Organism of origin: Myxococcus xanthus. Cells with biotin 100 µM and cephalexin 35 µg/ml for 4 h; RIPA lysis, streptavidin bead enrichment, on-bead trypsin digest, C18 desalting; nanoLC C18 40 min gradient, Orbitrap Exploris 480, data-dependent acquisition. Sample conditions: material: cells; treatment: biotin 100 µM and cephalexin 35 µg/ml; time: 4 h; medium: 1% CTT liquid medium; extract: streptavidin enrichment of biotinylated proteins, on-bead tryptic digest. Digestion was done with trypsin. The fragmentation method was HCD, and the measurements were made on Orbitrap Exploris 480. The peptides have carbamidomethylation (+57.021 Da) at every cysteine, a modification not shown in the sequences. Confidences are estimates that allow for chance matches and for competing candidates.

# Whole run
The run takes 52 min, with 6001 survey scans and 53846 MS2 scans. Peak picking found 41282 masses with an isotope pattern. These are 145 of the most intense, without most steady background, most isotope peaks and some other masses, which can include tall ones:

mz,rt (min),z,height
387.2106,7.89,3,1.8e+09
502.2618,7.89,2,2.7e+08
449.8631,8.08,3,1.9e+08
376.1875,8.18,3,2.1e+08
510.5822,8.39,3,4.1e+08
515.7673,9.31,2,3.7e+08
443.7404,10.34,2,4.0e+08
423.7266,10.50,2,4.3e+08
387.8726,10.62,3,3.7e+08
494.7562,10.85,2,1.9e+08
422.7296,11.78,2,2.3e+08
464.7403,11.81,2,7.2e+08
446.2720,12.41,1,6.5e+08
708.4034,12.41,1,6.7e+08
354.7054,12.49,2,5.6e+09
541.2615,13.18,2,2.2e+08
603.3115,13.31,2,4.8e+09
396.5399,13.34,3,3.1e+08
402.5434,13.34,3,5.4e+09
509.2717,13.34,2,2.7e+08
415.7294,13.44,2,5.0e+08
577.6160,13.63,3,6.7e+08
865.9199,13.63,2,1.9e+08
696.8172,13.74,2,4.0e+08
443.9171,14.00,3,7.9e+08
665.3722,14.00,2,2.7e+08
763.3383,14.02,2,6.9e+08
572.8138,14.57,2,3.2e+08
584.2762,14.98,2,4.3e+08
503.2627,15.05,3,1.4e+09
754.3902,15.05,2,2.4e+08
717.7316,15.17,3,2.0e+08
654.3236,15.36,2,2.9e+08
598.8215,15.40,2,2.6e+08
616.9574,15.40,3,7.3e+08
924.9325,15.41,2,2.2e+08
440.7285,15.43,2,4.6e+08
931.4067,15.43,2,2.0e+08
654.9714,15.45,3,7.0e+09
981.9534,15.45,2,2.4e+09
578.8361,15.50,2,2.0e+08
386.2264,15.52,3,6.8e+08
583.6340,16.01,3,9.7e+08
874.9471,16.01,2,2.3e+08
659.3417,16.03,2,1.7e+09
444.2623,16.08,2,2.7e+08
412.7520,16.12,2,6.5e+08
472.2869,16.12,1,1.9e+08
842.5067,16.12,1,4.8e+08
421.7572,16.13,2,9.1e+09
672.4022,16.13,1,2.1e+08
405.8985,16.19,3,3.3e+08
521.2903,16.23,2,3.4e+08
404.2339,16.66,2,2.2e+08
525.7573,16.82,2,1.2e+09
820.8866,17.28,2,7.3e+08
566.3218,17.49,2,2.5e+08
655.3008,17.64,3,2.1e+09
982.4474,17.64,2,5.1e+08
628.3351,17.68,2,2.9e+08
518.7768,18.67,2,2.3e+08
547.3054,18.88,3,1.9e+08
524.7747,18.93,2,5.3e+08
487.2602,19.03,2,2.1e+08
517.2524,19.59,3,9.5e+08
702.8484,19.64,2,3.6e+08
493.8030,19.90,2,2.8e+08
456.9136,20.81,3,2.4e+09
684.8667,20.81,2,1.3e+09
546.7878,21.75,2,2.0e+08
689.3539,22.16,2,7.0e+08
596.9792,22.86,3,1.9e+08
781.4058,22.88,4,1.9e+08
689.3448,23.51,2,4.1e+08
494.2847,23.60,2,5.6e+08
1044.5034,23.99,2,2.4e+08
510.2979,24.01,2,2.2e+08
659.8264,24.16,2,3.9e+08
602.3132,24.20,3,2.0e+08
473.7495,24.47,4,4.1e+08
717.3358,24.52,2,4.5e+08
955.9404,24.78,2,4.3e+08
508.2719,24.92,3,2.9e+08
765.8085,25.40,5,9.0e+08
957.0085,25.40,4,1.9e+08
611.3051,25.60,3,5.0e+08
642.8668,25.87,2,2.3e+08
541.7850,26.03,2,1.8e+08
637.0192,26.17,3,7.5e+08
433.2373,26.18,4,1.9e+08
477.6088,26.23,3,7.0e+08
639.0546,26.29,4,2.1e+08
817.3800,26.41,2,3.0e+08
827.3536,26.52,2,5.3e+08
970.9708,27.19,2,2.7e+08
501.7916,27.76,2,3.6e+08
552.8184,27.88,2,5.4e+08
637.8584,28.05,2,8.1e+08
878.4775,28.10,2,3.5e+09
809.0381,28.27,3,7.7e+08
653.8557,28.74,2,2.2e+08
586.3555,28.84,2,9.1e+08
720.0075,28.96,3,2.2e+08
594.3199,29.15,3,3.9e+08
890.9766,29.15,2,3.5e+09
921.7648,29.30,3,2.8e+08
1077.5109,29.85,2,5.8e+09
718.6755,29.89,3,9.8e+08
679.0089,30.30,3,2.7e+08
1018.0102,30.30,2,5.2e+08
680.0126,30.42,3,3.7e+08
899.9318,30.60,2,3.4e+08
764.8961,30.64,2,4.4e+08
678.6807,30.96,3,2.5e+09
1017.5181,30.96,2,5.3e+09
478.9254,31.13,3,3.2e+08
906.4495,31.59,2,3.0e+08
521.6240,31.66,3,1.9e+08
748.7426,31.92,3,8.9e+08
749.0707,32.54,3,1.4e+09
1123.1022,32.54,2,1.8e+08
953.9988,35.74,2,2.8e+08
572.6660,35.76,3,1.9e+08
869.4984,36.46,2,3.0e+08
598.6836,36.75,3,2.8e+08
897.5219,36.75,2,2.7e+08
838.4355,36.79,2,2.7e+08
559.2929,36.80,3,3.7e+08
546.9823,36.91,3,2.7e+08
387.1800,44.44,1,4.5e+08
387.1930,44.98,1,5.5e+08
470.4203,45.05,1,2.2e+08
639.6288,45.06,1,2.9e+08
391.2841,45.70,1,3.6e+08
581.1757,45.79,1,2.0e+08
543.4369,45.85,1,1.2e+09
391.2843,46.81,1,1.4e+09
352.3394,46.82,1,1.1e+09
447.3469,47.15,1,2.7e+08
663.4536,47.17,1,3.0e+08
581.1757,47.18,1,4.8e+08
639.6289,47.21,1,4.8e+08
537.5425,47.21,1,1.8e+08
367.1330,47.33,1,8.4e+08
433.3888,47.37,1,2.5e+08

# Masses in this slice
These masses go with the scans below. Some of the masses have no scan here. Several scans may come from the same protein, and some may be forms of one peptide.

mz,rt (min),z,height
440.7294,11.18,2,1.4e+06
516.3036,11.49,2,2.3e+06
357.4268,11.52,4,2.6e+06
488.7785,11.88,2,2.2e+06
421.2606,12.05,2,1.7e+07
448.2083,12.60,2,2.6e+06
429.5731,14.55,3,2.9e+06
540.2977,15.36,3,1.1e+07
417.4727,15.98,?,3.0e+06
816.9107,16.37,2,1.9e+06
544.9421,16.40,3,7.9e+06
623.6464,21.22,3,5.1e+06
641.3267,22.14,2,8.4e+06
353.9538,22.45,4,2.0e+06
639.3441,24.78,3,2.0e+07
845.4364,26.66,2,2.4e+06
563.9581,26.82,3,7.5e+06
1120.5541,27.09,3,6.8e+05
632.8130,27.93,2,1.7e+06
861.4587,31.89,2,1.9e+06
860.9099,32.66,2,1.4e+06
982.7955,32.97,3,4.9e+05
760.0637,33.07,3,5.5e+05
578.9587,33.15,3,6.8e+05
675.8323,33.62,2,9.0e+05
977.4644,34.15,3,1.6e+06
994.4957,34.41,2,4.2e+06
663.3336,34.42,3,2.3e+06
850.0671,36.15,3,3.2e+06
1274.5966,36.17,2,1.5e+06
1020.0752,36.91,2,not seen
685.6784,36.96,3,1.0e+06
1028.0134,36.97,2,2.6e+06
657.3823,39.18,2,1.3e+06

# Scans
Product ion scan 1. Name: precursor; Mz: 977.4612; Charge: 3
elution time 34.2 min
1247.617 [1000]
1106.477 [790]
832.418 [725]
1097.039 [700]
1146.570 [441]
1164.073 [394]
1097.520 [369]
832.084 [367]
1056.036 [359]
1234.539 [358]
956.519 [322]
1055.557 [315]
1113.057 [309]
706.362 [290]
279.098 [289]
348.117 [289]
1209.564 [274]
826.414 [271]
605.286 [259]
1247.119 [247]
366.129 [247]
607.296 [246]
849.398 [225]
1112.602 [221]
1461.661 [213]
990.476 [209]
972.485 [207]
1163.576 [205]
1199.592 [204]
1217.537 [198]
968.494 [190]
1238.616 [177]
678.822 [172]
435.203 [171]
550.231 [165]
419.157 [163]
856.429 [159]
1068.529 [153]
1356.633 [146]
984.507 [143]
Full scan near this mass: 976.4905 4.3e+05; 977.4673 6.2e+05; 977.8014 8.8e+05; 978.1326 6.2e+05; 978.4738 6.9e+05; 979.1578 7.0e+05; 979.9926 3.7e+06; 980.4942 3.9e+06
Candidates: {"NHQGAVVGPDYAFLNLQGAEDAIDMER": "strong"}
Peak annotations: y10 at 1106.48, y11 at 1234.54, b7 at 706.36, b12 at 1209.56, b12^2+ at 605.29, b6 at 607.30, y13 at 1461.66, b13^2+ at 678.82, y3 at 435.20, y4 at 550.23, b13 at 1356.63

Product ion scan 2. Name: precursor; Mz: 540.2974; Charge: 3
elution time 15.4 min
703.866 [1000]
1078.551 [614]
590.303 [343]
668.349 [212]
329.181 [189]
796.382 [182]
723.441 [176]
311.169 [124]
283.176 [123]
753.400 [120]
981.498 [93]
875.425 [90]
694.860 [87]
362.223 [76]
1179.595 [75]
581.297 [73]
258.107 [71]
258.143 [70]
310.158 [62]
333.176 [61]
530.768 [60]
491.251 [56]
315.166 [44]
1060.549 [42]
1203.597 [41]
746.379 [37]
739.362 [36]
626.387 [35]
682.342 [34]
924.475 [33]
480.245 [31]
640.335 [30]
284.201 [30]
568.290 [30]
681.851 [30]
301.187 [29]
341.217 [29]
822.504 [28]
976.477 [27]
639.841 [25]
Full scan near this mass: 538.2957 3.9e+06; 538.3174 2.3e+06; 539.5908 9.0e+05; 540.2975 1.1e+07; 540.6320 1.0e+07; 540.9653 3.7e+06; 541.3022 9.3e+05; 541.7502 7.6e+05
Candidates: {"LVAGVTPGKGGTTFEGK": "very strong"}
Peak annotations: y15^2+ at 703.87, y11 at 1078.55, y12^2+ at 590.30, y14^2+ at 668.35, internal-AGVT at 329.18, y8 at 796.38, internal-PGK at 283.18, y16^2+ at 753.40, y10 at 981.50, y15-H2O^2+ at 694.86, y12 at 1179.60, y5 at 581.30, internal-GVT at 258.14, y3 at 333.18, y11-H2O^2+ at 530.77, y10^2+ at 491.25, y3-H2O at 315.17, y11-H2O at 1060.55, y7 at 739.36, y6 at 682.34, y9 at 924.48, y4 at 480.25, b3 at 284.20, b4 at 341.22, y13^2+ at 639.84

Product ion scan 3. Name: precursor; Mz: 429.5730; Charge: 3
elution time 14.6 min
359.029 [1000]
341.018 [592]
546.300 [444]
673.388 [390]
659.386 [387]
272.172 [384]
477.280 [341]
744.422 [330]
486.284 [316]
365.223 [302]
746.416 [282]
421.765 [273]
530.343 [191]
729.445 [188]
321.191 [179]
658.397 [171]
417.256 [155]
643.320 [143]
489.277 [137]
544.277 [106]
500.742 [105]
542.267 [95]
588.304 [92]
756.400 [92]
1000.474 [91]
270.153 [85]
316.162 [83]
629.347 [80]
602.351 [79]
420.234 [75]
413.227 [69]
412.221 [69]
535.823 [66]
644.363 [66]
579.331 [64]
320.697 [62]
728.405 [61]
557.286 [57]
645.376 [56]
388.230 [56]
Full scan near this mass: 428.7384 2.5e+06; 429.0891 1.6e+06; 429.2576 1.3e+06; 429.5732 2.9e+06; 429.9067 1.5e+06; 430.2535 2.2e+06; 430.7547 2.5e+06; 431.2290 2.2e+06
Candidates: {"ESVELAQINKR": "very strong"}
Peak annotations: y8-H2O^2+ at 477.28, y8^2+ at 486.28, y6^2+ at 365.22, y7^2+ at 421.77, y4 at 530.34, y6 at 729.45, y5-NH3^2+ at 321.19, y5 at 658.40, y3 at 417.26, y9^2+ at 535.82, y10^2+ at 579.33
Probably mixed in: LSLGTAAAR (2+), giving y4 at 388.23, y5 at 489.28, y6 at 546.30, y7 at 659.39, y8 at 746.42

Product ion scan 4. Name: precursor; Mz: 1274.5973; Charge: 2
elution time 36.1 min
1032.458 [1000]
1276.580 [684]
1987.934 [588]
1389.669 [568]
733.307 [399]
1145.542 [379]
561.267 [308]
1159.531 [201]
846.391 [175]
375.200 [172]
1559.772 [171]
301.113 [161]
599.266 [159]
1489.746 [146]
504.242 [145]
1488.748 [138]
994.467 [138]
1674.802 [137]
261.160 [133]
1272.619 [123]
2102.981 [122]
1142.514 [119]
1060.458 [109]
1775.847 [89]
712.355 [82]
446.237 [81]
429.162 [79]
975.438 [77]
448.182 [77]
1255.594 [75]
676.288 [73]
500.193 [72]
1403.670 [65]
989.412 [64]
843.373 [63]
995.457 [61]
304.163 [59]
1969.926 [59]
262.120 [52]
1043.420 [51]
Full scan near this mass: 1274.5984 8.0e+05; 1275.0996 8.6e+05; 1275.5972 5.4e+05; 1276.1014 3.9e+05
Candidates: {"LFNADPDTDAVIMIGEIGGDAEER": "very strong"}
Peak annotations: y10 at 1032.46, y12 at 1276.58, y19 at 1987.93, y13 at 1389.67, y7 at 733.31, y11 at 1145.54, b5 at 561.27, b11 at 1159.53, y8 at 846.39, b3 at 375.20, y15 at 1559.77, internal-NAD at 301.11, internal-PDTDAV at 599.27, y14 isotope at 1489.75, y4 at 504.24, y14 at 1488.75, y19^2+ at 994.47, y16 at 1674.80, b2 at 261.16, b12 at 1272.62, y20 at 2102.98, b11-NH3 at 1142.51, b10 at 1060.46, y17 at 1775.85, b4 at 446.24, internal-DPDT at 429.16, y9 at 975.44, internal-FNAD at 448.18, b12-NH3 at 1255.59, y6 at 676.29, b13 at 1403.67, b9 at 989.41, y2 at 304.16, y19-H2O at 1969.93, internal-FN at 262.12, b10-NH3 at 1043.42

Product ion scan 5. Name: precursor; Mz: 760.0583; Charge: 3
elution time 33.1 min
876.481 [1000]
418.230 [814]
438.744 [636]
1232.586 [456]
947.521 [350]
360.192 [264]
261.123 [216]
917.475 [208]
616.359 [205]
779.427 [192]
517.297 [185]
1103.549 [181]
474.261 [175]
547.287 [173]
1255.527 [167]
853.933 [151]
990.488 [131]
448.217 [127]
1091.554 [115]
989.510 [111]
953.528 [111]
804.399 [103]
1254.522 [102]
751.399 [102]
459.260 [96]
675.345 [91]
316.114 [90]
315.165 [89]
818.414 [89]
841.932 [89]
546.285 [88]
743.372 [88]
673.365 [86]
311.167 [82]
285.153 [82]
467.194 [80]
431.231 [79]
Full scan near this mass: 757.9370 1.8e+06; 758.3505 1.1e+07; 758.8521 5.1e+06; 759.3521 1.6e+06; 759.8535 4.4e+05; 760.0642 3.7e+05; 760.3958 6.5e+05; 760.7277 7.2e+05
Candidates: {"VGQYVQELGEEVAPYVVPSSK": "very strong"}
Peak annotations: y8 at 876.48, y4 at 418.23, y8^2+ at 438.74, b11 at 1232.59, y9 at 947.52, internal-PYV at 360.19, internal-PY at 261.12, b8 at 917.48, y6 at 616.36, y7 at 779.43, y5 at 517.30, b10 at 1103.55, y9^2+ at 474.26, b5 at 547.29, b4 at 448.22, b7 at 804.40, internal-PYVV at 459.26, b6 at 675.35, internal-GEE at 316.11, b3 at 285.15, internal-VAPY at 431.23

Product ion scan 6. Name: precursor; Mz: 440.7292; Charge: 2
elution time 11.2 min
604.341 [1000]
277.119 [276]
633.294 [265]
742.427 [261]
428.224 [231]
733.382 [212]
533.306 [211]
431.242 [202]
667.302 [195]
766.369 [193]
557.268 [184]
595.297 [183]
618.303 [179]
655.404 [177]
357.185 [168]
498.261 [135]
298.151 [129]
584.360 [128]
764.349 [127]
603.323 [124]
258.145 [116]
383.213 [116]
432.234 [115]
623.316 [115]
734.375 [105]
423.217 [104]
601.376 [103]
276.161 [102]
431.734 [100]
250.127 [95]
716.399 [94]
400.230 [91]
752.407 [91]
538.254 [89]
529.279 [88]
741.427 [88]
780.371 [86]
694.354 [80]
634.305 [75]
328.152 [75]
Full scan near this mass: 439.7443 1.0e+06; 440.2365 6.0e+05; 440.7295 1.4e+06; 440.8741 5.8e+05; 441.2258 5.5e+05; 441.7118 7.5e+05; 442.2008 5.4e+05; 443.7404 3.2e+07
Candidates: {"FEAGTVTR": "strong"}
Peak annotations: y6 at 604.34, b2 at 277.12, y7 at 733.38, y5 at 533.31, internal-GTV at 258.15

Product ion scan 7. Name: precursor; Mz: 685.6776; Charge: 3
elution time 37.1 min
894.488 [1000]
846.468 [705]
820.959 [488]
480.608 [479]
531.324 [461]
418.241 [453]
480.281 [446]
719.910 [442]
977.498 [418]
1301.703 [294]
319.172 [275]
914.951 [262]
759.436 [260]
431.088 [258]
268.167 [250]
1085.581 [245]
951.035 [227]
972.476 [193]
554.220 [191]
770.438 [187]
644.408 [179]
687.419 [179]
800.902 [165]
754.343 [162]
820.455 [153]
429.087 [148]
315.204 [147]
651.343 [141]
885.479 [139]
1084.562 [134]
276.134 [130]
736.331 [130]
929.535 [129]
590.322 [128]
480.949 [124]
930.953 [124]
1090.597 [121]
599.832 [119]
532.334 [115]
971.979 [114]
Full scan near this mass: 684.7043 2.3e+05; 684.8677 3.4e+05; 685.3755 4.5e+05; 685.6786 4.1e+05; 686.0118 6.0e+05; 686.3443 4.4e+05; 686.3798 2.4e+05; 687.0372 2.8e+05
Candidates: {"TVYDFQPNLMSDLLVSGR": "very strong"}
Peak annotations: y8 at 846.47, y5 at 531.32, y4 at 418.24, y9 at 977.50, y12 at 1301.70, y3 at 319.17, y7 at 759.44, internal-YDFQ at 554.22, y6 at 644.41, b6 at 754.34, y12^2+ at 651.34, b6-H2O at 736.33, y10 at 1090.60

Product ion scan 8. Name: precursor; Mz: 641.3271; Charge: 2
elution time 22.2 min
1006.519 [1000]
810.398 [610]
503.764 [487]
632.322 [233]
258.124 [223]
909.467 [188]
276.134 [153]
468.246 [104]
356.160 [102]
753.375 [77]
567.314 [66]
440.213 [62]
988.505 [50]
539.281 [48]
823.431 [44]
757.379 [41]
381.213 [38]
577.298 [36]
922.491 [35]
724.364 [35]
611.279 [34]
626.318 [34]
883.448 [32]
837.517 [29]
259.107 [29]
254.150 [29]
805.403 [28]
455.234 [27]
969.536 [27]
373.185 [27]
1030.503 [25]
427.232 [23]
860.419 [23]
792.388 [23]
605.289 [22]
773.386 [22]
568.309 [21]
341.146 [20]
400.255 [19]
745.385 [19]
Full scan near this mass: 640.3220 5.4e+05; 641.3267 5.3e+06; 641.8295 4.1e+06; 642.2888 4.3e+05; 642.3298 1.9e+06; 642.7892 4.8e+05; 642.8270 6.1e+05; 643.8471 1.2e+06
Candidates: {"QFPVGGEVSFSK": "very strong"}
Peak annotations: y10 at 1006.52, y8 at 810.40, y10^2+ at 503.76, p-H2O^2+ at 632.32, b2-H2O at 258.12, y9 at 909.47, b2 at 276.13, y4 at 468.25, b3-NH3 at 356.16, y7 at 753.38, y5 at 567.31, internal-PVGGE at 440.21, y10-H2O at 988.51, internal-PVGGEV at 539.28, y3 at 381.21, y11^2+ at 577.30, b2-NH3 at 259.11, internal-PVG at 254.15, y9^2+ at 455.23, b3 at 373.19, b10-H2O at 1030.50, y8-H2O at 792.39

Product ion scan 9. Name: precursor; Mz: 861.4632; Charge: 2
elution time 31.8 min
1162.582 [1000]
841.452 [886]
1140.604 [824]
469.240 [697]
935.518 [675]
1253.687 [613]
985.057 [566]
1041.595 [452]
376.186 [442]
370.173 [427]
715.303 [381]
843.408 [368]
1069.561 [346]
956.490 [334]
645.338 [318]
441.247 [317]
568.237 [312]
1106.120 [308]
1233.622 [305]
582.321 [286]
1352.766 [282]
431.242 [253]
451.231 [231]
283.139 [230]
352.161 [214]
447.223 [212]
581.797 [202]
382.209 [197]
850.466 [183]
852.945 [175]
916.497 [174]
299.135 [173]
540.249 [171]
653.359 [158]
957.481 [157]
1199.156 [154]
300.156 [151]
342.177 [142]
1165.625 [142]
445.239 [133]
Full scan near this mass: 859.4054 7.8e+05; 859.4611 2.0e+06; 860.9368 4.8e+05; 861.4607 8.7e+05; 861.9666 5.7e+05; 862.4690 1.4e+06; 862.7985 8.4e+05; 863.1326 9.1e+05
Candidates: {"SPGGAVIAIDPWLSNPK": "very strong"}
Peak annotations: y7 at 841.45, y10 at 1140.60, b6 at 469.24, y11 at 1253.69, b5 at 370.17, y9 at 1069.56, y8 at 956.49, a6 at 441.25, b7 at 582.32, y12 at 1352.77, b6-H2O at 451.23, internal-PGGA at 283.14, b5-H2O at 352.16, internal-PGGAV at 382.21, p-NH3^2+ at 852.95, b4 at 299.14, b8 at 653.36, internal-AID at 300.16, a5 at 342.18, y4 at 445.24

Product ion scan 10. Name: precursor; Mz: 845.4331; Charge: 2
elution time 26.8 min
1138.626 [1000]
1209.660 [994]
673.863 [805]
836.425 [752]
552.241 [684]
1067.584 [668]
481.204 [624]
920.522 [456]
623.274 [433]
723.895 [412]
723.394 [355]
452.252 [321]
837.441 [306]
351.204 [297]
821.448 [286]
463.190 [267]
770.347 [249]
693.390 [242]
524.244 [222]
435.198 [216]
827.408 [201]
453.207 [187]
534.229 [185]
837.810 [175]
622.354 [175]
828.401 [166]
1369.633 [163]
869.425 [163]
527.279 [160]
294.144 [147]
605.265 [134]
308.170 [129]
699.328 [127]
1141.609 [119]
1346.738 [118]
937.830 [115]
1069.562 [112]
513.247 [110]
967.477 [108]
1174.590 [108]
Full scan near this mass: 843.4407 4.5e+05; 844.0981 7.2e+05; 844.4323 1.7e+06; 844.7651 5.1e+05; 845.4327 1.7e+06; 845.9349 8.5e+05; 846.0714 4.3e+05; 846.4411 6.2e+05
Candidates: {"EDVHAAFVQAGLTGFK": "very strong"}
Peak annotations: y11 at 1138.63, y12 at 1209.66, y13^2+ at 673.86, p-H2O^2+ at 836.43, b5 at 552.24, y10 at 1067.58, b4 at 481.20, y9 at 920.52, b6 at 623.27, y14^2+ isotope at 723.90, y14^2+ at 723.39, y4 at 452.25, y3 at 351.20, y8 at 821.45, b4-H2O at 463.19, b7 at 770.35, y7 at 693.39, a5 at 524.24, a4 at 453.21, b5-H2O at 534.23, y6 at 622.35, b8 at 869.43, b6-H2O at 605.27, internal-VHA at 308.17, y13 at 1346.74

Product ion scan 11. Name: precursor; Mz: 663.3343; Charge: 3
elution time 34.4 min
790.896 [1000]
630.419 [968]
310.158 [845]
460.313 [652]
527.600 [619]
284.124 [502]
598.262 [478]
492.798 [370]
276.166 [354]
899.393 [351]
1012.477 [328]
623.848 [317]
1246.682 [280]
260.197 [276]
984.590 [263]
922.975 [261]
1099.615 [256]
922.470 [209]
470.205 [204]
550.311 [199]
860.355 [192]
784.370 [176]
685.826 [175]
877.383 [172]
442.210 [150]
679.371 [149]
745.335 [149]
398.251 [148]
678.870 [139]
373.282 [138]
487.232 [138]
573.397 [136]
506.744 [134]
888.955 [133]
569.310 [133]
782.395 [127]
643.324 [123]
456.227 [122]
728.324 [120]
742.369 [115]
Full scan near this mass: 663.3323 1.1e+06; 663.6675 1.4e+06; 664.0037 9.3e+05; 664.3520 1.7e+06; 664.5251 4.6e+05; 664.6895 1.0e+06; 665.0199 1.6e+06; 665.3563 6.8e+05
Candidates: {"GSPADWQFDK(+226.08)GISLIK": "strong"}
Peak annotations: y6 at 630.42, y4 at 460.31, internal-PAD at 284.12, internal-PADWQ at 598.26, y7^2+ at 492.80, y9^2+ at 623.85, y9 at 1246.68, y2 at 260.20, y7 at 984.59, y14^2+ isotope at 922.98, y8 at 1099.62, y14^2+ at 922.47, internal-PADW at 470.21, y8^2+ at 550.31, y10-NH3^2+ at 679.37, internal-QFDK(+226.08) at 745.34, y10-H2O^2+ at 678.87, y3 at 373.28, y5 at 573.40

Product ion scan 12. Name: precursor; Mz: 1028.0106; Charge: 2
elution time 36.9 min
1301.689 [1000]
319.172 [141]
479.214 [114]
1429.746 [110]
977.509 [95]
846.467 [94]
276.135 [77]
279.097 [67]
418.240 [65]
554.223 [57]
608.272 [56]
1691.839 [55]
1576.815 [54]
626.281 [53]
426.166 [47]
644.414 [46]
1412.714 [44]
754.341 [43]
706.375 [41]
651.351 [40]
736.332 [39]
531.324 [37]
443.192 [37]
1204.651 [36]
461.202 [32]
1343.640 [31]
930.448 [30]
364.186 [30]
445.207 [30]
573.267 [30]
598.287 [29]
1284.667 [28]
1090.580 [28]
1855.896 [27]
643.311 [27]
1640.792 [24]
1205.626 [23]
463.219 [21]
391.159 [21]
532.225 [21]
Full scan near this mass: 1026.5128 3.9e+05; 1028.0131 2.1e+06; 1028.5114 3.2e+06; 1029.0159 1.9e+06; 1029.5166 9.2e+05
The same neutral mass as scan 7, at another charge and at about the same time. Shared peaks include scan 7's y3, y4, y5, y6, y8, y9, y12 and y12^2+.
Candidates: {"TVYDFQPNLMSDLLVSGR": "very strong"}
Peak annotations: y12 at 1301.69, y3 at 319.17, b4 at 479.21, y13 at 1429.75, y9 at 977.51, y8 at 846.47, internal-FQ at 276.14, internal-YD at 279.10, y4 at 418.24, internal-YDFQ at 554.22, b5-H2O at 608.27, y15 at 1691.84, y14 at 1576.82, b5 at 626.28, internal-YDF at 426.17, y6 at 644.41, y13-NH3 at 1412.71, b6 at 754.34, y13-H2O^2+ at 706.38, y12^2+ at 651.35, b6-H2O at 736.33, y5 at 531.32, b4-H2O at 461.20, b3 at 364.19, a5 at 598.29, y12-NH3 at 1284.67, internal-DFQ at 391.16

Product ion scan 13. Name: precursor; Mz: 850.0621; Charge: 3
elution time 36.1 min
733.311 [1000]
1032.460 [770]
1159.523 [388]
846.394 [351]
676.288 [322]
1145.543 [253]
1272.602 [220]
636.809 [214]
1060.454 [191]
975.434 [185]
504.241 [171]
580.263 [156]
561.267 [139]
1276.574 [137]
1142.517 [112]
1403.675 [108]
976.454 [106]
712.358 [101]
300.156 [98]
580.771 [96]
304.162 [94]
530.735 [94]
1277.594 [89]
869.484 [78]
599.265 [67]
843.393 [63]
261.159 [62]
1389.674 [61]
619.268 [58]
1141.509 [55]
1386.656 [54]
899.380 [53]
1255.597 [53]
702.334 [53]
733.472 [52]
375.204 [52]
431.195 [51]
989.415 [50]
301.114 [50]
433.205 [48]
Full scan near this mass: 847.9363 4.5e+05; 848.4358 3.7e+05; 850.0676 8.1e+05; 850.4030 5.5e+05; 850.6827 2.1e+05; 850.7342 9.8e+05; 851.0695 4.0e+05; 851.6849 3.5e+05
Same neutral mass as scan 4, at another charge and at about the same time. The peaks in common include scan 4's y6, y7, y8, y9, y10, y11, y12 and y13.
Candidates: {"LFNADPDTDAVIMIGEIGGDAEER": "strong"}
Peak annotations: y7 at 733.31, y10 at 1032.46, b11 at 1159.52, y8 at 846.39, y6 at 676.29, y11 at 1145.54, b12 at 1272.60, b10 at 1060.45, y9 at 975.43, y4 at 504.24, b5 at 561.27, y12 at 1276.57, internal-IGE at 300.16, y2 at 304.16, internal-PDTDAV at 599.27, b2 at 261.16, y13 at 1389.67, y5 at 619.27, b11-H2O at 1141.51, b12-NH3 at 1255.60, b3 at 375.20, internal-MIGE at 431.20, b9 at 989.42, internal-NAD at 301.11, y3 at 433.21

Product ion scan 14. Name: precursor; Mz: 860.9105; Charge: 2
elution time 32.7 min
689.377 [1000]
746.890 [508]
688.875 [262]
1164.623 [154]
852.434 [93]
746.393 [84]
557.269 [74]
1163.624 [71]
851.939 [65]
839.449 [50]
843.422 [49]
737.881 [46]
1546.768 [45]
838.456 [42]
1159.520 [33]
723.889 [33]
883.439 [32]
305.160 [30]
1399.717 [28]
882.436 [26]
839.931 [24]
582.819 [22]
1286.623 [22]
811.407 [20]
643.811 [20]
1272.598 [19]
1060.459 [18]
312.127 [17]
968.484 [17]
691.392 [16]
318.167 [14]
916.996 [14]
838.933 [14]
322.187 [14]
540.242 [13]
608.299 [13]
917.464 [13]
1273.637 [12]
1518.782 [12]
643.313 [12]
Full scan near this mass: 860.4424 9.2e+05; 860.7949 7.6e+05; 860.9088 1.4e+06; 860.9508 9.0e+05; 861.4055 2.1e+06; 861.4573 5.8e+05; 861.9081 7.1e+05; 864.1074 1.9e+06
Relative to scan 13, this peptide measures about 827.36 Da lighter. Recurring here: that scan's b10, b11 and b12.
Candidates: {"LFNADPDTDAVIMIGE": "moderate"}
Peak annotations: b11 at 1159.52, b12 at 1272.60, b10 at 1060.46, y3 at 318.17

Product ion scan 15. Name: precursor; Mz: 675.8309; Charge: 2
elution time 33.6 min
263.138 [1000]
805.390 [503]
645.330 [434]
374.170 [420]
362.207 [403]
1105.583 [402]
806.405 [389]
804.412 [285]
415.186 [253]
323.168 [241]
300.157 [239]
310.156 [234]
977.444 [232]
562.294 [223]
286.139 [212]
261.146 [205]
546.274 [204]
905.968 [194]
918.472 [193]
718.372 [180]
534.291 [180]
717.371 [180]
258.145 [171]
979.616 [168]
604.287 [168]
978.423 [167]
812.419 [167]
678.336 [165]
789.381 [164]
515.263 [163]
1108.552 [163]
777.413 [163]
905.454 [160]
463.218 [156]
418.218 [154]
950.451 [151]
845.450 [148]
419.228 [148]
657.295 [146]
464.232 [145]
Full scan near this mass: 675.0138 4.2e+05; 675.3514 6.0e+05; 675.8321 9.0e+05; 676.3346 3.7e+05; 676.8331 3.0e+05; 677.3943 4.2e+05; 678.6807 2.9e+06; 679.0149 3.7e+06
Candidates: {"VYVAEGWN(+0.98)GLEL": "strong"}
Peak annotations: b2 at 263.14, b7 at 805.39, b3 at 362.21, internal-N(+0.98)GLE at 415.19, internal-VAE at 300.16, b9 at 977.44, b5 at 562.29, internal-N(+0.98)GL at 286.14, y2 at 261.15, y5 at 546.27, a5 at 534.29, y7 at 789.38, internal-YVAE at 463.22

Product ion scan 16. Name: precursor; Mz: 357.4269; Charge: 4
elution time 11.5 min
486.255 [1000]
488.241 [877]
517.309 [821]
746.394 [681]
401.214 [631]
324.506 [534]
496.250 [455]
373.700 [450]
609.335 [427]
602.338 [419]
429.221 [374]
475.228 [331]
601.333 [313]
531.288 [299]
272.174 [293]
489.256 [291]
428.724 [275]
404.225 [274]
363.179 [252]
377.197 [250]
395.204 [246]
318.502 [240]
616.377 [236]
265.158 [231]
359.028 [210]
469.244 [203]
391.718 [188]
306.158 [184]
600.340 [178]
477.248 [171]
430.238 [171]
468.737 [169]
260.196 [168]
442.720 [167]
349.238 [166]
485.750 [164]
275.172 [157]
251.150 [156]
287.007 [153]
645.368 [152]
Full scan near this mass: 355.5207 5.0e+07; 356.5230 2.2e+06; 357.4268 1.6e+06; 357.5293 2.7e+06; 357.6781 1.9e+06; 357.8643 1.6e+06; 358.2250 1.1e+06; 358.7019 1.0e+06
Candidates: {"YWKPEHGQPER": "weak"}
Peak annotations: y3 at 401.21, y8^2+ at 475.23
Probably mixed in: VPQHLTYGR (3+), giving y3 at 395.20, y4 at 496.25, y5 at 609.34, y6 at 746.39

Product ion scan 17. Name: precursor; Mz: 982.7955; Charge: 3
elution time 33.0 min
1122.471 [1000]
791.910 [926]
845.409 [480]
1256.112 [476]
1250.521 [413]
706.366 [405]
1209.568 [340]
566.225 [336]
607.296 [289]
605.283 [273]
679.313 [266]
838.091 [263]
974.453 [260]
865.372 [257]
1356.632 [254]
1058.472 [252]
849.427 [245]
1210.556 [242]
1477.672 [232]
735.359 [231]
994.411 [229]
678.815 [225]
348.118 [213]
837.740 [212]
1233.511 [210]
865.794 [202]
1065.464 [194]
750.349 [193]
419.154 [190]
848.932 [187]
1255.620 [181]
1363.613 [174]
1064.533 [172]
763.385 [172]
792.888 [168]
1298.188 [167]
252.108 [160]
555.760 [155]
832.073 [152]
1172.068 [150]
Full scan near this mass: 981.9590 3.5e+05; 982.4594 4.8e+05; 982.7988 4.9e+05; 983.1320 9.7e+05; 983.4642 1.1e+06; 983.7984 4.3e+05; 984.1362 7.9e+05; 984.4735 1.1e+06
Relative to scan 1, the neutral mass is about 16.00 Da heavier. Shared peaks include that scan's b6, b7, b12, b12^2+, b13 and b13^2+. Moved by the same mass: that scan's y4 to 566.23, y10 to 1122.47, y11 to 1250.52, y13 to 1477.67.
Candidates: {"NHQGAVVGPDYAFLNLQGAEDAIDM(+15.99)ER": "very strong"}
Peak annotations: y10 at 1122.47, y23^2+ isotope at 1256.11, y11 at 1250.52, b7 at 706.37, b12 at 1209.57, y4 at 566.23, b6 at 607.30, b12^2+ at 605.28, y5 at 679.31, y7 at 865.37, b13 at 1356.63, y10-CH4SO at 1058.47, b16^2+ isotope at 849.43, y13 at 1477.67, b14^2+ at 735.36, y8 at 994.41, b13^2+ at 678.82, y11-NH3 at 1233.51, y9 at 1065.46, y6 at 750.35, b16^2+ at 848.93, y23^2+ at 1255.62, y12 at 1363.61, b8 at 763.39, b2 at 252.11

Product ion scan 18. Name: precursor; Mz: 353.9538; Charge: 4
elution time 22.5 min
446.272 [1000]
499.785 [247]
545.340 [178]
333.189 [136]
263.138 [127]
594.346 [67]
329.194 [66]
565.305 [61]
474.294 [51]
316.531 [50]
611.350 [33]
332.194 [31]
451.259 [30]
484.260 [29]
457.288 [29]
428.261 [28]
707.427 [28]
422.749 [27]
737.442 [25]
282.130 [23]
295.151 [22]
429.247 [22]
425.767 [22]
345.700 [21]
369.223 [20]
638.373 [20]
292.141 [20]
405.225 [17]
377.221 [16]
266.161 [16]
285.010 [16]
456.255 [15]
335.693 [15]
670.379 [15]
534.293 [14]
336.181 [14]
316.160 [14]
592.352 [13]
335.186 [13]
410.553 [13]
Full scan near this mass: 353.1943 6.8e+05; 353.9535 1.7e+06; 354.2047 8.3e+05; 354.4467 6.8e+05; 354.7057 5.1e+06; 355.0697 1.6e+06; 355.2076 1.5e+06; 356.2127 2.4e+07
Candidates: {"IGIMPGHIHKPGR": "very strong"}
Peak annotations: y9^2+ at 499.79, y5 at 594.35, y3 at 329.19, y10^2+ at 565.31, y8^2+ at 451.26, y4 at 457.29, y6 at 707.43, y7^2+ at 422.75, internal-PGH at 292.14, internal-PGHI at 405.23, internal-PGHIHK at 670.38, b10-NH3^2+ at 534.29

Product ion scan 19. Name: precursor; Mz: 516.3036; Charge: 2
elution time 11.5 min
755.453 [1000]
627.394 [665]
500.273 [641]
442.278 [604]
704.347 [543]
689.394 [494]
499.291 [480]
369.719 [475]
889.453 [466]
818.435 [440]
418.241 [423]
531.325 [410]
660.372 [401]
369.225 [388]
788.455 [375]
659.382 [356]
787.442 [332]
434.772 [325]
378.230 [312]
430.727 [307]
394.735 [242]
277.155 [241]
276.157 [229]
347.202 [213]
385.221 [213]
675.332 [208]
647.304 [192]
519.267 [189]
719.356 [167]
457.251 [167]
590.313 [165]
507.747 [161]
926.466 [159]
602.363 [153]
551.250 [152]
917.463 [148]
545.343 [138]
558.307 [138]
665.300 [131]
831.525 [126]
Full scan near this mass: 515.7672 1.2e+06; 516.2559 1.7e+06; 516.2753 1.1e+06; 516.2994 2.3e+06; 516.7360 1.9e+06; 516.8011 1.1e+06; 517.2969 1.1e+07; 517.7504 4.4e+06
Candidates: {"YLQGKPGIR": "very strong"}
Peak annotations: y7 at 755.45, y6 at 627.39, y4 at 442.28, y7-NH3^2+ at 369.72, y8^2+ at 434.77, y7^2+ at 378.23, b2 at 277.16
Probably mixed in: NEQQLATAR (2+), giving y3 at 347.20, y4 at 418.24, y5 at 531.33, y6 at 659.38, y7 at 787.44

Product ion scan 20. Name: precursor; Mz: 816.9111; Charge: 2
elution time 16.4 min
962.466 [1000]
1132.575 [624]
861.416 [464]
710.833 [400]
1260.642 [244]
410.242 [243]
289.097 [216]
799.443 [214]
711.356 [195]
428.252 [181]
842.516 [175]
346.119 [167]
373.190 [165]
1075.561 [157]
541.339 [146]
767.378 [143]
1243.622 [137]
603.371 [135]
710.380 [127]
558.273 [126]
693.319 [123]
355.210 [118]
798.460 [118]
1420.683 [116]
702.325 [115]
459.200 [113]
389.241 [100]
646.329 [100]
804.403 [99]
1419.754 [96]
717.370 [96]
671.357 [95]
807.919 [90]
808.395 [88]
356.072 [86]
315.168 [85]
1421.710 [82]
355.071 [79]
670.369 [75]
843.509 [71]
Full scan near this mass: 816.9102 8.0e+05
Candidates: {"VLCQGITGSAGSFHAK": "very strong"}
Peak annotations: y10 at 962.47, y12 at 1132.58, y9 at 861.42, y14^2+ at 710.83, y13 at 1260.64, internal-CQ at 289.10, internal-CQG at 346.12, b3 at 373.19, y11 at 1075.56, y15^2+ at 767.38, y13-NH3 at 1243.62, b5 at 558.27, y3 at 355.21, y14 at 1420.68, y14-NH3^2+ at 702.33, internal-LCQG at 459.20, y6 at 646.33, y8 at 804.40, y7 at 717.37, b6 at 671.36, p-H2O^2+ at 807.92, p-NH3^2+ at 808.40

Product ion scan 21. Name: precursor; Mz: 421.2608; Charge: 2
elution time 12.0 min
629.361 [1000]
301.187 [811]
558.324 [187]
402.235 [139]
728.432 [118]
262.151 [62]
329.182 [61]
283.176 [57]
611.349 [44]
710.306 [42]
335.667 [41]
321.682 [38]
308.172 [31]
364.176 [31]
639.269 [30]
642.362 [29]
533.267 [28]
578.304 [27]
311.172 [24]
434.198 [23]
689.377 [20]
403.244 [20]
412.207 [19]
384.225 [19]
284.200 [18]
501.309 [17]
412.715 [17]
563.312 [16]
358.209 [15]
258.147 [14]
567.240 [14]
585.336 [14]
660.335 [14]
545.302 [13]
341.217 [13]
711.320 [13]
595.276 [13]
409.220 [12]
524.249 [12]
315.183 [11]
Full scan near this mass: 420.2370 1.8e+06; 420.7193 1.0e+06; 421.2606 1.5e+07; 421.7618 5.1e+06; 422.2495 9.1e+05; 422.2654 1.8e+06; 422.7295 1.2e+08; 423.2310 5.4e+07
Compared with scan 2, this peptide measures about 777.36 Da lighter. The peaks in common include scan 2's b3 and b4. Moved by the same mass, divided by the ion's charge: that scan's y11 to 301.19 (y3 here), y12 to 402.24 (y4 here), y15^2+ to 315.18 (y7^2+ here).
Candidates: {"LVAGVTPGK": "very strong"}
Peak annotations: y7 at 629.36, y3 at 301.19, y6 at 558.32, y4 at 402.24, y8 at 728.43, internal-AGVT at 329.18, y3-H2O at 283.18, y7-H2O at 611.35, y4-H2O at 384.23, b3 at 284.20, y5 at 501.31, internal-GVT at 258.15, b4 at 341.22, y7^2+ at 315.18

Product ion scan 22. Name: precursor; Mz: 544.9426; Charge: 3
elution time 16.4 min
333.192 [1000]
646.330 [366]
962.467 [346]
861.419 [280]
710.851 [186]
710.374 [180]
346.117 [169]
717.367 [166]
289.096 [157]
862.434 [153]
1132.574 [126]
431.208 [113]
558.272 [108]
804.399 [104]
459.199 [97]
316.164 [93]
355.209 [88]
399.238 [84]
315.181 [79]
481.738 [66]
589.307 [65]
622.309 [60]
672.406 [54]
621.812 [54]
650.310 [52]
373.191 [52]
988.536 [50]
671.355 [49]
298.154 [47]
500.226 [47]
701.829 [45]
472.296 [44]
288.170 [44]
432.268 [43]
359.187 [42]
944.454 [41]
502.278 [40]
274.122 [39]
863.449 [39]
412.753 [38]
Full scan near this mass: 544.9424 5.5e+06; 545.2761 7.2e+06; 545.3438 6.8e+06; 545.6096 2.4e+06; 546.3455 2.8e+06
Same neutral mass as scan 20, at another charge and at about the same time. Recurring here: that scan's b6, y3, y6, y7, y8, y9, y10 and y12.
Candidates: {"VLCQGITGSAGSFHAK": "very strong"}
Peak annotations: y6 at 646.33, y10 at 962.47, y9 at 861.42, internal-CQG at 346.12, y7 at 717.37, internal-CQ at 289.10, y12 at 1132.57, b5 at 558.27, y8 at 804.40, internal-LCQG at 459.20, y3 at 355.21, y10^2+ at 481.74, y5 at 589.31, y13-NH3^2+ at 622.31, y13-H2O^2+ at 621.81, b3 at 373.19, b6 at 671.36, y14-H2O^2+ at 701.83, y7^2+ at 359.19, y10-H2O at 944.45, y4 at 502.28, internal-LC at 274.12

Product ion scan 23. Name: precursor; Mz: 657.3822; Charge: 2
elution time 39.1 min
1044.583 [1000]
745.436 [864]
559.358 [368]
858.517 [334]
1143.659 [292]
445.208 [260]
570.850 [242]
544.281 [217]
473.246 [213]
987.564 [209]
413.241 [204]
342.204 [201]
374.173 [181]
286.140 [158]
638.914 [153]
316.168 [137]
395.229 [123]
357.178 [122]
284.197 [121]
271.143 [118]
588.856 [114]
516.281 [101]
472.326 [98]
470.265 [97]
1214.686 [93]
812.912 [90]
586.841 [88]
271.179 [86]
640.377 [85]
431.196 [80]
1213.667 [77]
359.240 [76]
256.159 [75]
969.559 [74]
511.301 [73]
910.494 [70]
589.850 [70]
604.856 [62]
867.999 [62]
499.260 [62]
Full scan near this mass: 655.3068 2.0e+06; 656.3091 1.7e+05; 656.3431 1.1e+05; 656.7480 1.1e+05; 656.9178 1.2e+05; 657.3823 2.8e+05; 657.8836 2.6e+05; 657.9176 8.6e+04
Candidates: {"VAVGELWSLIAR": "very strong"}
Peak annotations: y9 at 1044.58, y6 at 745.44, y5 at 559.36, y7 at 858.52, y10 at 1143.66, y8 at 987.56, internal-VGE at 286.14, internal-AVGE at 357.18, y4 at 472.33, y11 at 1214.69, y3 at 359.24, y8-H2O at 969.56

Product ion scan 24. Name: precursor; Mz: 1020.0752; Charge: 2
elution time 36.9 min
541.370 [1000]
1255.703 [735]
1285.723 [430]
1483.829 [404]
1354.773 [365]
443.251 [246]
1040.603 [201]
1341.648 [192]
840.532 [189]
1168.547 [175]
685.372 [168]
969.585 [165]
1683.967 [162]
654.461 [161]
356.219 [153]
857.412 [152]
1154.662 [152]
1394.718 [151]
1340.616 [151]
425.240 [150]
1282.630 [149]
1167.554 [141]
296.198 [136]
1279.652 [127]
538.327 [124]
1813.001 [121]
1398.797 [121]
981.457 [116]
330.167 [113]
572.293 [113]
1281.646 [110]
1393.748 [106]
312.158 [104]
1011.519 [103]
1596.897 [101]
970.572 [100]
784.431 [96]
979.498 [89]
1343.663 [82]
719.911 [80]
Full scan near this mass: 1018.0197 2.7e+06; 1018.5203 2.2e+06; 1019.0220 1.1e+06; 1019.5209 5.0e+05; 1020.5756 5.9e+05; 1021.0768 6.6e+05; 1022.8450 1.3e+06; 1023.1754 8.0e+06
Candidates: {"LIESLEVTNAEWLPVVVK": "very strong"}
Peak annotations: y5 at 541.37, y11 at 1255.70, y13 at 1483.83, y12 at 1354.77, b4 at 443.25, y9 at 1040.60, y7 at 840.53, b6 at 685.37, y8 at 969.59, y6 at 654.46, b3 at 356.22, y10 at 1154.66, b4-H2O at 425.24, internal-PVV at 296.20, b5-H2O at 538.33, y16 at 1813.00, internal-IES at 330.17, internal-IES-H2O at 312.16, y14 at 1596.90, b7 at 784.43

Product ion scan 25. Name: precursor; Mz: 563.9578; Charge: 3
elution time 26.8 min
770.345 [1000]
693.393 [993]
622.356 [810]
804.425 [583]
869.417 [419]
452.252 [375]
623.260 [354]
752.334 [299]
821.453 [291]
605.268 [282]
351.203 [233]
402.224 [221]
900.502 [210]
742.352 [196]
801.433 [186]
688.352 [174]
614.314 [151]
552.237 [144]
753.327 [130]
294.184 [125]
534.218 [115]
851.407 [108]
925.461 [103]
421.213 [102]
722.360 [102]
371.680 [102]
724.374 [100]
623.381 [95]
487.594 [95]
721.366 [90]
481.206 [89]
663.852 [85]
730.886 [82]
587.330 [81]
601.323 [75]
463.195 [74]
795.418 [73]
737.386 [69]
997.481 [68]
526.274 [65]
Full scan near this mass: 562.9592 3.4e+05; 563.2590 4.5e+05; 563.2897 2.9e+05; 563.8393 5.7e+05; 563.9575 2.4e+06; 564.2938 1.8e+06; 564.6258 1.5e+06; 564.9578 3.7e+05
The same neutral mass as scan 10, at another charge and at about the same time. Recurring here: scan 10's b5, b7, b8, y3, y4, y6, y7 and y8.
Candidates: {"EDVHAAFVQAGLTGFK": "very strong"}
Peak annotations: b7 at 770.35, y7 at 693.39, y6 at 622.36, y8-NH3 at 804.43, b8 at 869.42, y4 at 452.25, b7-H2O at 752.33, y8 at 821.45, b6-H2O at 605.27, y3 at 351.20, y8-H2O^2+ at 402.22, a7 at 742.35, b5 at 552.24, y2 at 294.18, b8-H2O at 851.41, b4 at 481.21, b4-H2O at 463.20, b9 at 997.48
Probably mixed in: LLVLSPDELK (2+), giving y5 at 601.32, y6 at 688.35, y7 at 801.43, y8 at 900.50

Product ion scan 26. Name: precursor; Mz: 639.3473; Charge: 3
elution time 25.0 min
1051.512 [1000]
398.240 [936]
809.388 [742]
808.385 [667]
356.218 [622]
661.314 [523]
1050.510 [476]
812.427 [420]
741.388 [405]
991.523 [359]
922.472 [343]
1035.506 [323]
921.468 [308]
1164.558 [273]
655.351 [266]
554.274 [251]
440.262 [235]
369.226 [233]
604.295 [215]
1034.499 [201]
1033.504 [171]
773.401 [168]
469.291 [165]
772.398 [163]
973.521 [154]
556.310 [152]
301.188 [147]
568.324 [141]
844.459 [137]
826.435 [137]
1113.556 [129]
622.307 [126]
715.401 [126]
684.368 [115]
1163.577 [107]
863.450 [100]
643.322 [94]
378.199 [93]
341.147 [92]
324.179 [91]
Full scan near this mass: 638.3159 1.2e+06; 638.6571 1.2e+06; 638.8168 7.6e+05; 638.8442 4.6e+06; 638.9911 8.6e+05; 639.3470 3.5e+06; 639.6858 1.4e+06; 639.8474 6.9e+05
Candidates: {"EFTKPIAGFIAGQSAPPGK": "strong"}
Peak annotations: y4 at 398.24, y9 at 812.43, y8 at 741.39, b9 at 991.52, b9-H2O at 973.52, y6 at 556.31, y3 at 301.19, b8 at 844.46, y7 at 684.37
Probably mixed in: IIEIFGPESSGK (2+), giving b3 at 356.22, y4 at 378.20, y6 at 604.30, y7 at 661.31, y8 at 808.39, y9 at 921.47, y10 at 1050.51

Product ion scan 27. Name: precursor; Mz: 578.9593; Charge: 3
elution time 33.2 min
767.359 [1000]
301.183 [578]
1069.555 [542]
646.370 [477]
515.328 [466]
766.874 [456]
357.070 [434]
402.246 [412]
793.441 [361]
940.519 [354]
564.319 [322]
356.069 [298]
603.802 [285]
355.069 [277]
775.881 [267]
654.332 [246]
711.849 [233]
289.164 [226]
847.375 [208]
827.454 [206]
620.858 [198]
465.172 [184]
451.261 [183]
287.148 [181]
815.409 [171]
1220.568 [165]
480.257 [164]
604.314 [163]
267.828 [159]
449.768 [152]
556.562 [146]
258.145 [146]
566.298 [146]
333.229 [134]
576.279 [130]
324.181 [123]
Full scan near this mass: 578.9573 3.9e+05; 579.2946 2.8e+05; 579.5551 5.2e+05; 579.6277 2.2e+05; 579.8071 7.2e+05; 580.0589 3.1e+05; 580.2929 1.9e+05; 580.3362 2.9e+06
Candidates: {"ALQDTHEFFMLLNR": "very strong"}
Peak annotations: y12-NH3^2+ at 767.36, y8 at 1069.56, y5 at 646.37, y4 at 515.33, y12-H2O^2+ at 766.87, y3 at 402.25, y6 at 793.44, y7 at 940.52, y9^2+ at 603.80, y12^2+ at 775.88, y10^2+ at 654.33, y11^2+ at 711.85, y2 at 289.16

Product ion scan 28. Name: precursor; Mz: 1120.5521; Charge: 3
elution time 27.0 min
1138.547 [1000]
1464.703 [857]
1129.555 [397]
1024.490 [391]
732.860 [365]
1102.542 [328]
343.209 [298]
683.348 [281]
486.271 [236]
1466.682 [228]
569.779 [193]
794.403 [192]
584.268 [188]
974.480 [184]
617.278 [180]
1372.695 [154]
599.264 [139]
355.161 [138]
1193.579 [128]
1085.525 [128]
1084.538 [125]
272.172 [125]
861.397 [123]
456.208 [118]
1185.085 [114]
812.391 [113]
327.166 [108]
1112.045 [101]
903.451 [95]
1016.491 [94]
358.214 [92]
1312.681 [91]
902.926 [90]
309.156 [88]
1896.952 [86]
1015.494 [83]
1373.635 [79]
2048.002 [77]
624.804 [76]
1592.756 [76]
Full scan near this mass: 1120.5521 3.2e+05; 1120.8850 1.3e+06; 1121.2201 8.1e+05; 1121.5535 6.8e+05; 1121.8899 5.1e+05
Candidates: {"VETSEAPFLQPLPEQTQPTQPTQEGPADAPR": "strong"}
Peak annotations: y11 at 1138.55, y14 at 1464.70, y21^2+ at 1129.56, y19^2+ at 1024.49, y14^2+ at 732.86, b10 at 1102.54, y3 at 343.21, y7 at 683.35, internal-PFLQ at 486.27, y11^2+ at 569.78, internal-PEQTQ at 584.27, b9 at 974.48, b6 at 617.28, b6-H2O at 599.26, internal-PEQ at 355.16, y22^2+ at 1193.58, b10-NH3 at 1085.53, b10-H2O at 1084.54, y2 at 272.17, b8 at 861.40, internal-PEQT at 456.21, y22-NH3^2+ at 1185.09, y8 at 812.39, internal-TQP at 327.17, internal-PFL at 358.21, b12 at 1312.68, y17-NH3^2+ at 902.93, internal-TQP-H2O at 309.16, y12-H2O^2+ at 624.80, y15 at 1592.76

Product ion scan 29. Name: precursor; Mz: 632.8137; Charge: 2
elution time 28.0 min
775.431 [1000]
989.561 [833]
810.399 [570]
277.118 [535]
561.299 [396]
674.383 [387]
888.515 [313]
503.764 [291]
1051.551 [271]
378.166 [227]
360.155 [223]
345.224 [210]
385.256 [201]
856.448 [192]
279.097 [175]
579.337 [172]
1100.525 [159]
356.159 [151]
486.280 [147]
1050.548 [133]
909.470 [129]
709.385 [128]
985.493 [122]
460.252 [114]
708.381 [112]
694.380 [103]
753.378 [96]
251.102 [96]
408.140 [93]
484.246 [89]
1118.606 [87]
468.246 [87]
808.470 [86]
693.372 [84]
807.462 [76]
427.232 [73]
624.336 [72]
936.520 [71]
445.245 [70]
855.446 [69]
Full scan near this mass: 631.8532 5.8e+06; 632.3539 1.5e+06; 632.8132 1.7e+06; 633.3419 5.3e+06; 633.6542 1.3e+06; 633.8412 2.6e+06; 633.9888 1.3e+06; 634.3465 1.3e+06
Compared with scan 8, the neutral mass is about 17.03 Da lighter. The peaks in common include scan 8's y4, y7, y8, y9 and y10^2+. Moved by the same mass: scan 8's b3 to 356.16.
Candidates: {"(-17.03)-QFPVGGEVSFSK": "strong"}
Peak annotations: y8 at 810.40, y10^2+ at 503.76, b3 at 356.16, y9 at 909.47, y7 at 753.38, y4 at 468.25
Probably mixed in: FETLTLTDLGR (2+), giving b2 at 277.12, y3 at 345.22, b3 at 378.17, y4 at 460.25, y5 at 561.30, y6 at 674.38, y7 at 775.43, y8 at 888.52, y9 at 989.56, y10 at 1118.61

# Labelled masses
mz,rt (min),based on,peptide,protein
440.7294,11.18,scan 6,FEAGTVTR,Outer membrane efflux protein domain protein (Q1CYB4)
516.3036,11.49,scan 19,YLQGKPGIR,sucD
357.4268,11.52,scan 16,YWKPEHGQPER (uncertain),"Immunity MXAN-0049 protein domain-containing protein (Q1DF19), if the peptide is right"
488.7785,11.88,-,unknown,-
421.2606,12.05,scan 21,LVAGVTPGK,sucD
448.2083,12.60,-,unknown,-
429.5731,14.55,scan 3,ESVELAQINKR,Outer membrane efflux protein domain protein (Q1CYB4)
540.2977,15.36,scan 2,LVAGVTPGKGGTTFEGK,sucD
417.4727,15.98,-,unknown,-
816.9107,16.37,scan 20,VLCQGITGSAGSFHAK,sucD
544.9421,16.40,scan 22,VLCQGITGSAGSFHAK,sucD
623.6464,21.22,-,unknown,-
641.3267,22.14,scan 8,QFPVGGEVSFSK,Immunity MXAN-0049 protein domain-containing protein (Q1DG94)
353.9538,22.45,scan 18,IGIMPGHIHKPGR,sucD
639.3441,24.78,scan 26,EFTKPIAGFIAGQSAPPGK,sucD
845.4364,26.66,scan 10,EDVHAAFVQAGLTGFK,Immunity MXAN-0049 protein domain-containing protein (Q1DG94)
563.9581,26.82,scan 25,EDVHAAFVQAGLTGFK,Immunity MXAN-0049 protein domain-containing protein (Q1DG94)
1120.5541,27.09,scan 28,VETSEAPFLQPLPEQTQPTQPTQEGPADAPR,Outer membrane efflux protein domain protein (Q1CYB4)
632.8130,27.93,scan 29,(-17.03)-QFPVGGEVSFSK,Immunity MXAN-0049 protein domain-containing protein (Q1DG94)
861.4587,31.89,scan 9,SPGGAVIAIDPWLSNPK,MXAN_1394
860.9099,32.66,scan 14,LFNADPDTDAVIMIGE (uncertain),"sucD, if the peptide is right"
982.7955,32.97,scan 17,NHQGAVVGPDYAFLNLQGAEDAIDM(+15.99)ER,Immunity MXAN-0049 protein domain-containing protein (Q1DG94)
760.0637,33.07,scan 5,VGQYVQELGEEVAPYVVPSSK,Lipoprotein (A0A4Y6CHB2)
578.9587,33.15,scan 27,ALQDTHEFFMLLNR,hemS
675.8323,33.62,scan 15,VYVAEGWN(+0.98)GLEL,Immunity MXAN-0049 protein domain-containing protein (Q1DG94)
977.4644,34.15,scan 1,NHQGAVVGPDYAFLNLQGAEDAIDMER,Immunity MXAN-0049 protein domain-containing protein (Q1DG94)
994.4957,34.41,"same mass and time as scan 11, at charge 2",GSPADWQFDK(+226.08)GISLIK,Immunity MXAN-0049 protein domain-containing protein (Q1DG94)
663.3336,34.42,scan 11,GSPADWQFDK(+226.08)GISLIK,Immunity MXAN-0049 protein domain-containing protein (Q1DG94)
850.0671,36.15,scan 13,LFNADPDTDAVIMIGEIGGDAEER,sucD
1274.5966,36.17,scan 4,LFNADPDTDAVIMIGEIGGDAEER,sucD
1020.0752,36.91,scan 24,LIESLEVTNAEWLPVVVK,Immunity MXAN-0049 protein domain-containing protein (Q1DG94)
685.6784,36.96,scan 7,TVYDFQPNLMSDLLVSGR,Immunity MXAN-0049 protein domain-containing protein (Q1DG94)
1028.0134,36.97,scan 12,TVYDFQPNLMSDLLVSGR,Immunity MXAN-0049 protein domain-containing protein (Q1DG94)
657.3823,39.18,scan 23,VAVGELWSLIAR,Lipoprotein (A0A4Y6CHB2)

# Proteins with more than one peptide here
- Scans 1, 7, 8, 10, 11, 12, 15, 17, 24, 25 and 29: 7 peptides of Immunity MXAN-0049 protein domain-containing protein (MXAN_0046, Q1DG94). These scans cover residues 40-67, 74-91, 95-139 and 185-212 of its 212 residues.
- Scans 2, 4, 13, 18, 19, 20, 21, 22 and 26: 7 peptides of Succinate--CoA ligase [ADP-forming] subunit alpha (sucD, Q1D6I8). These scans cover residues 11-26, 35-51, 112-120, 138-150, 197-220 and 228-246 of its 299 residues. Scan 14 may belong here too.
- Scans 3, 6 and 28: 3 peptides of Outer membrane efflux protein domain protein (MXAN_6487, Q1CYB4). These scans cover residues 174-181, 258-268 and 435-465 of its 467 residues.
- Scans 5 and 23: 2 peptides of Lipoprotein (HNV28_35840, A0A4Y6CHB2). These scans cover residues 52-63 and 151-171 of its 198 residues.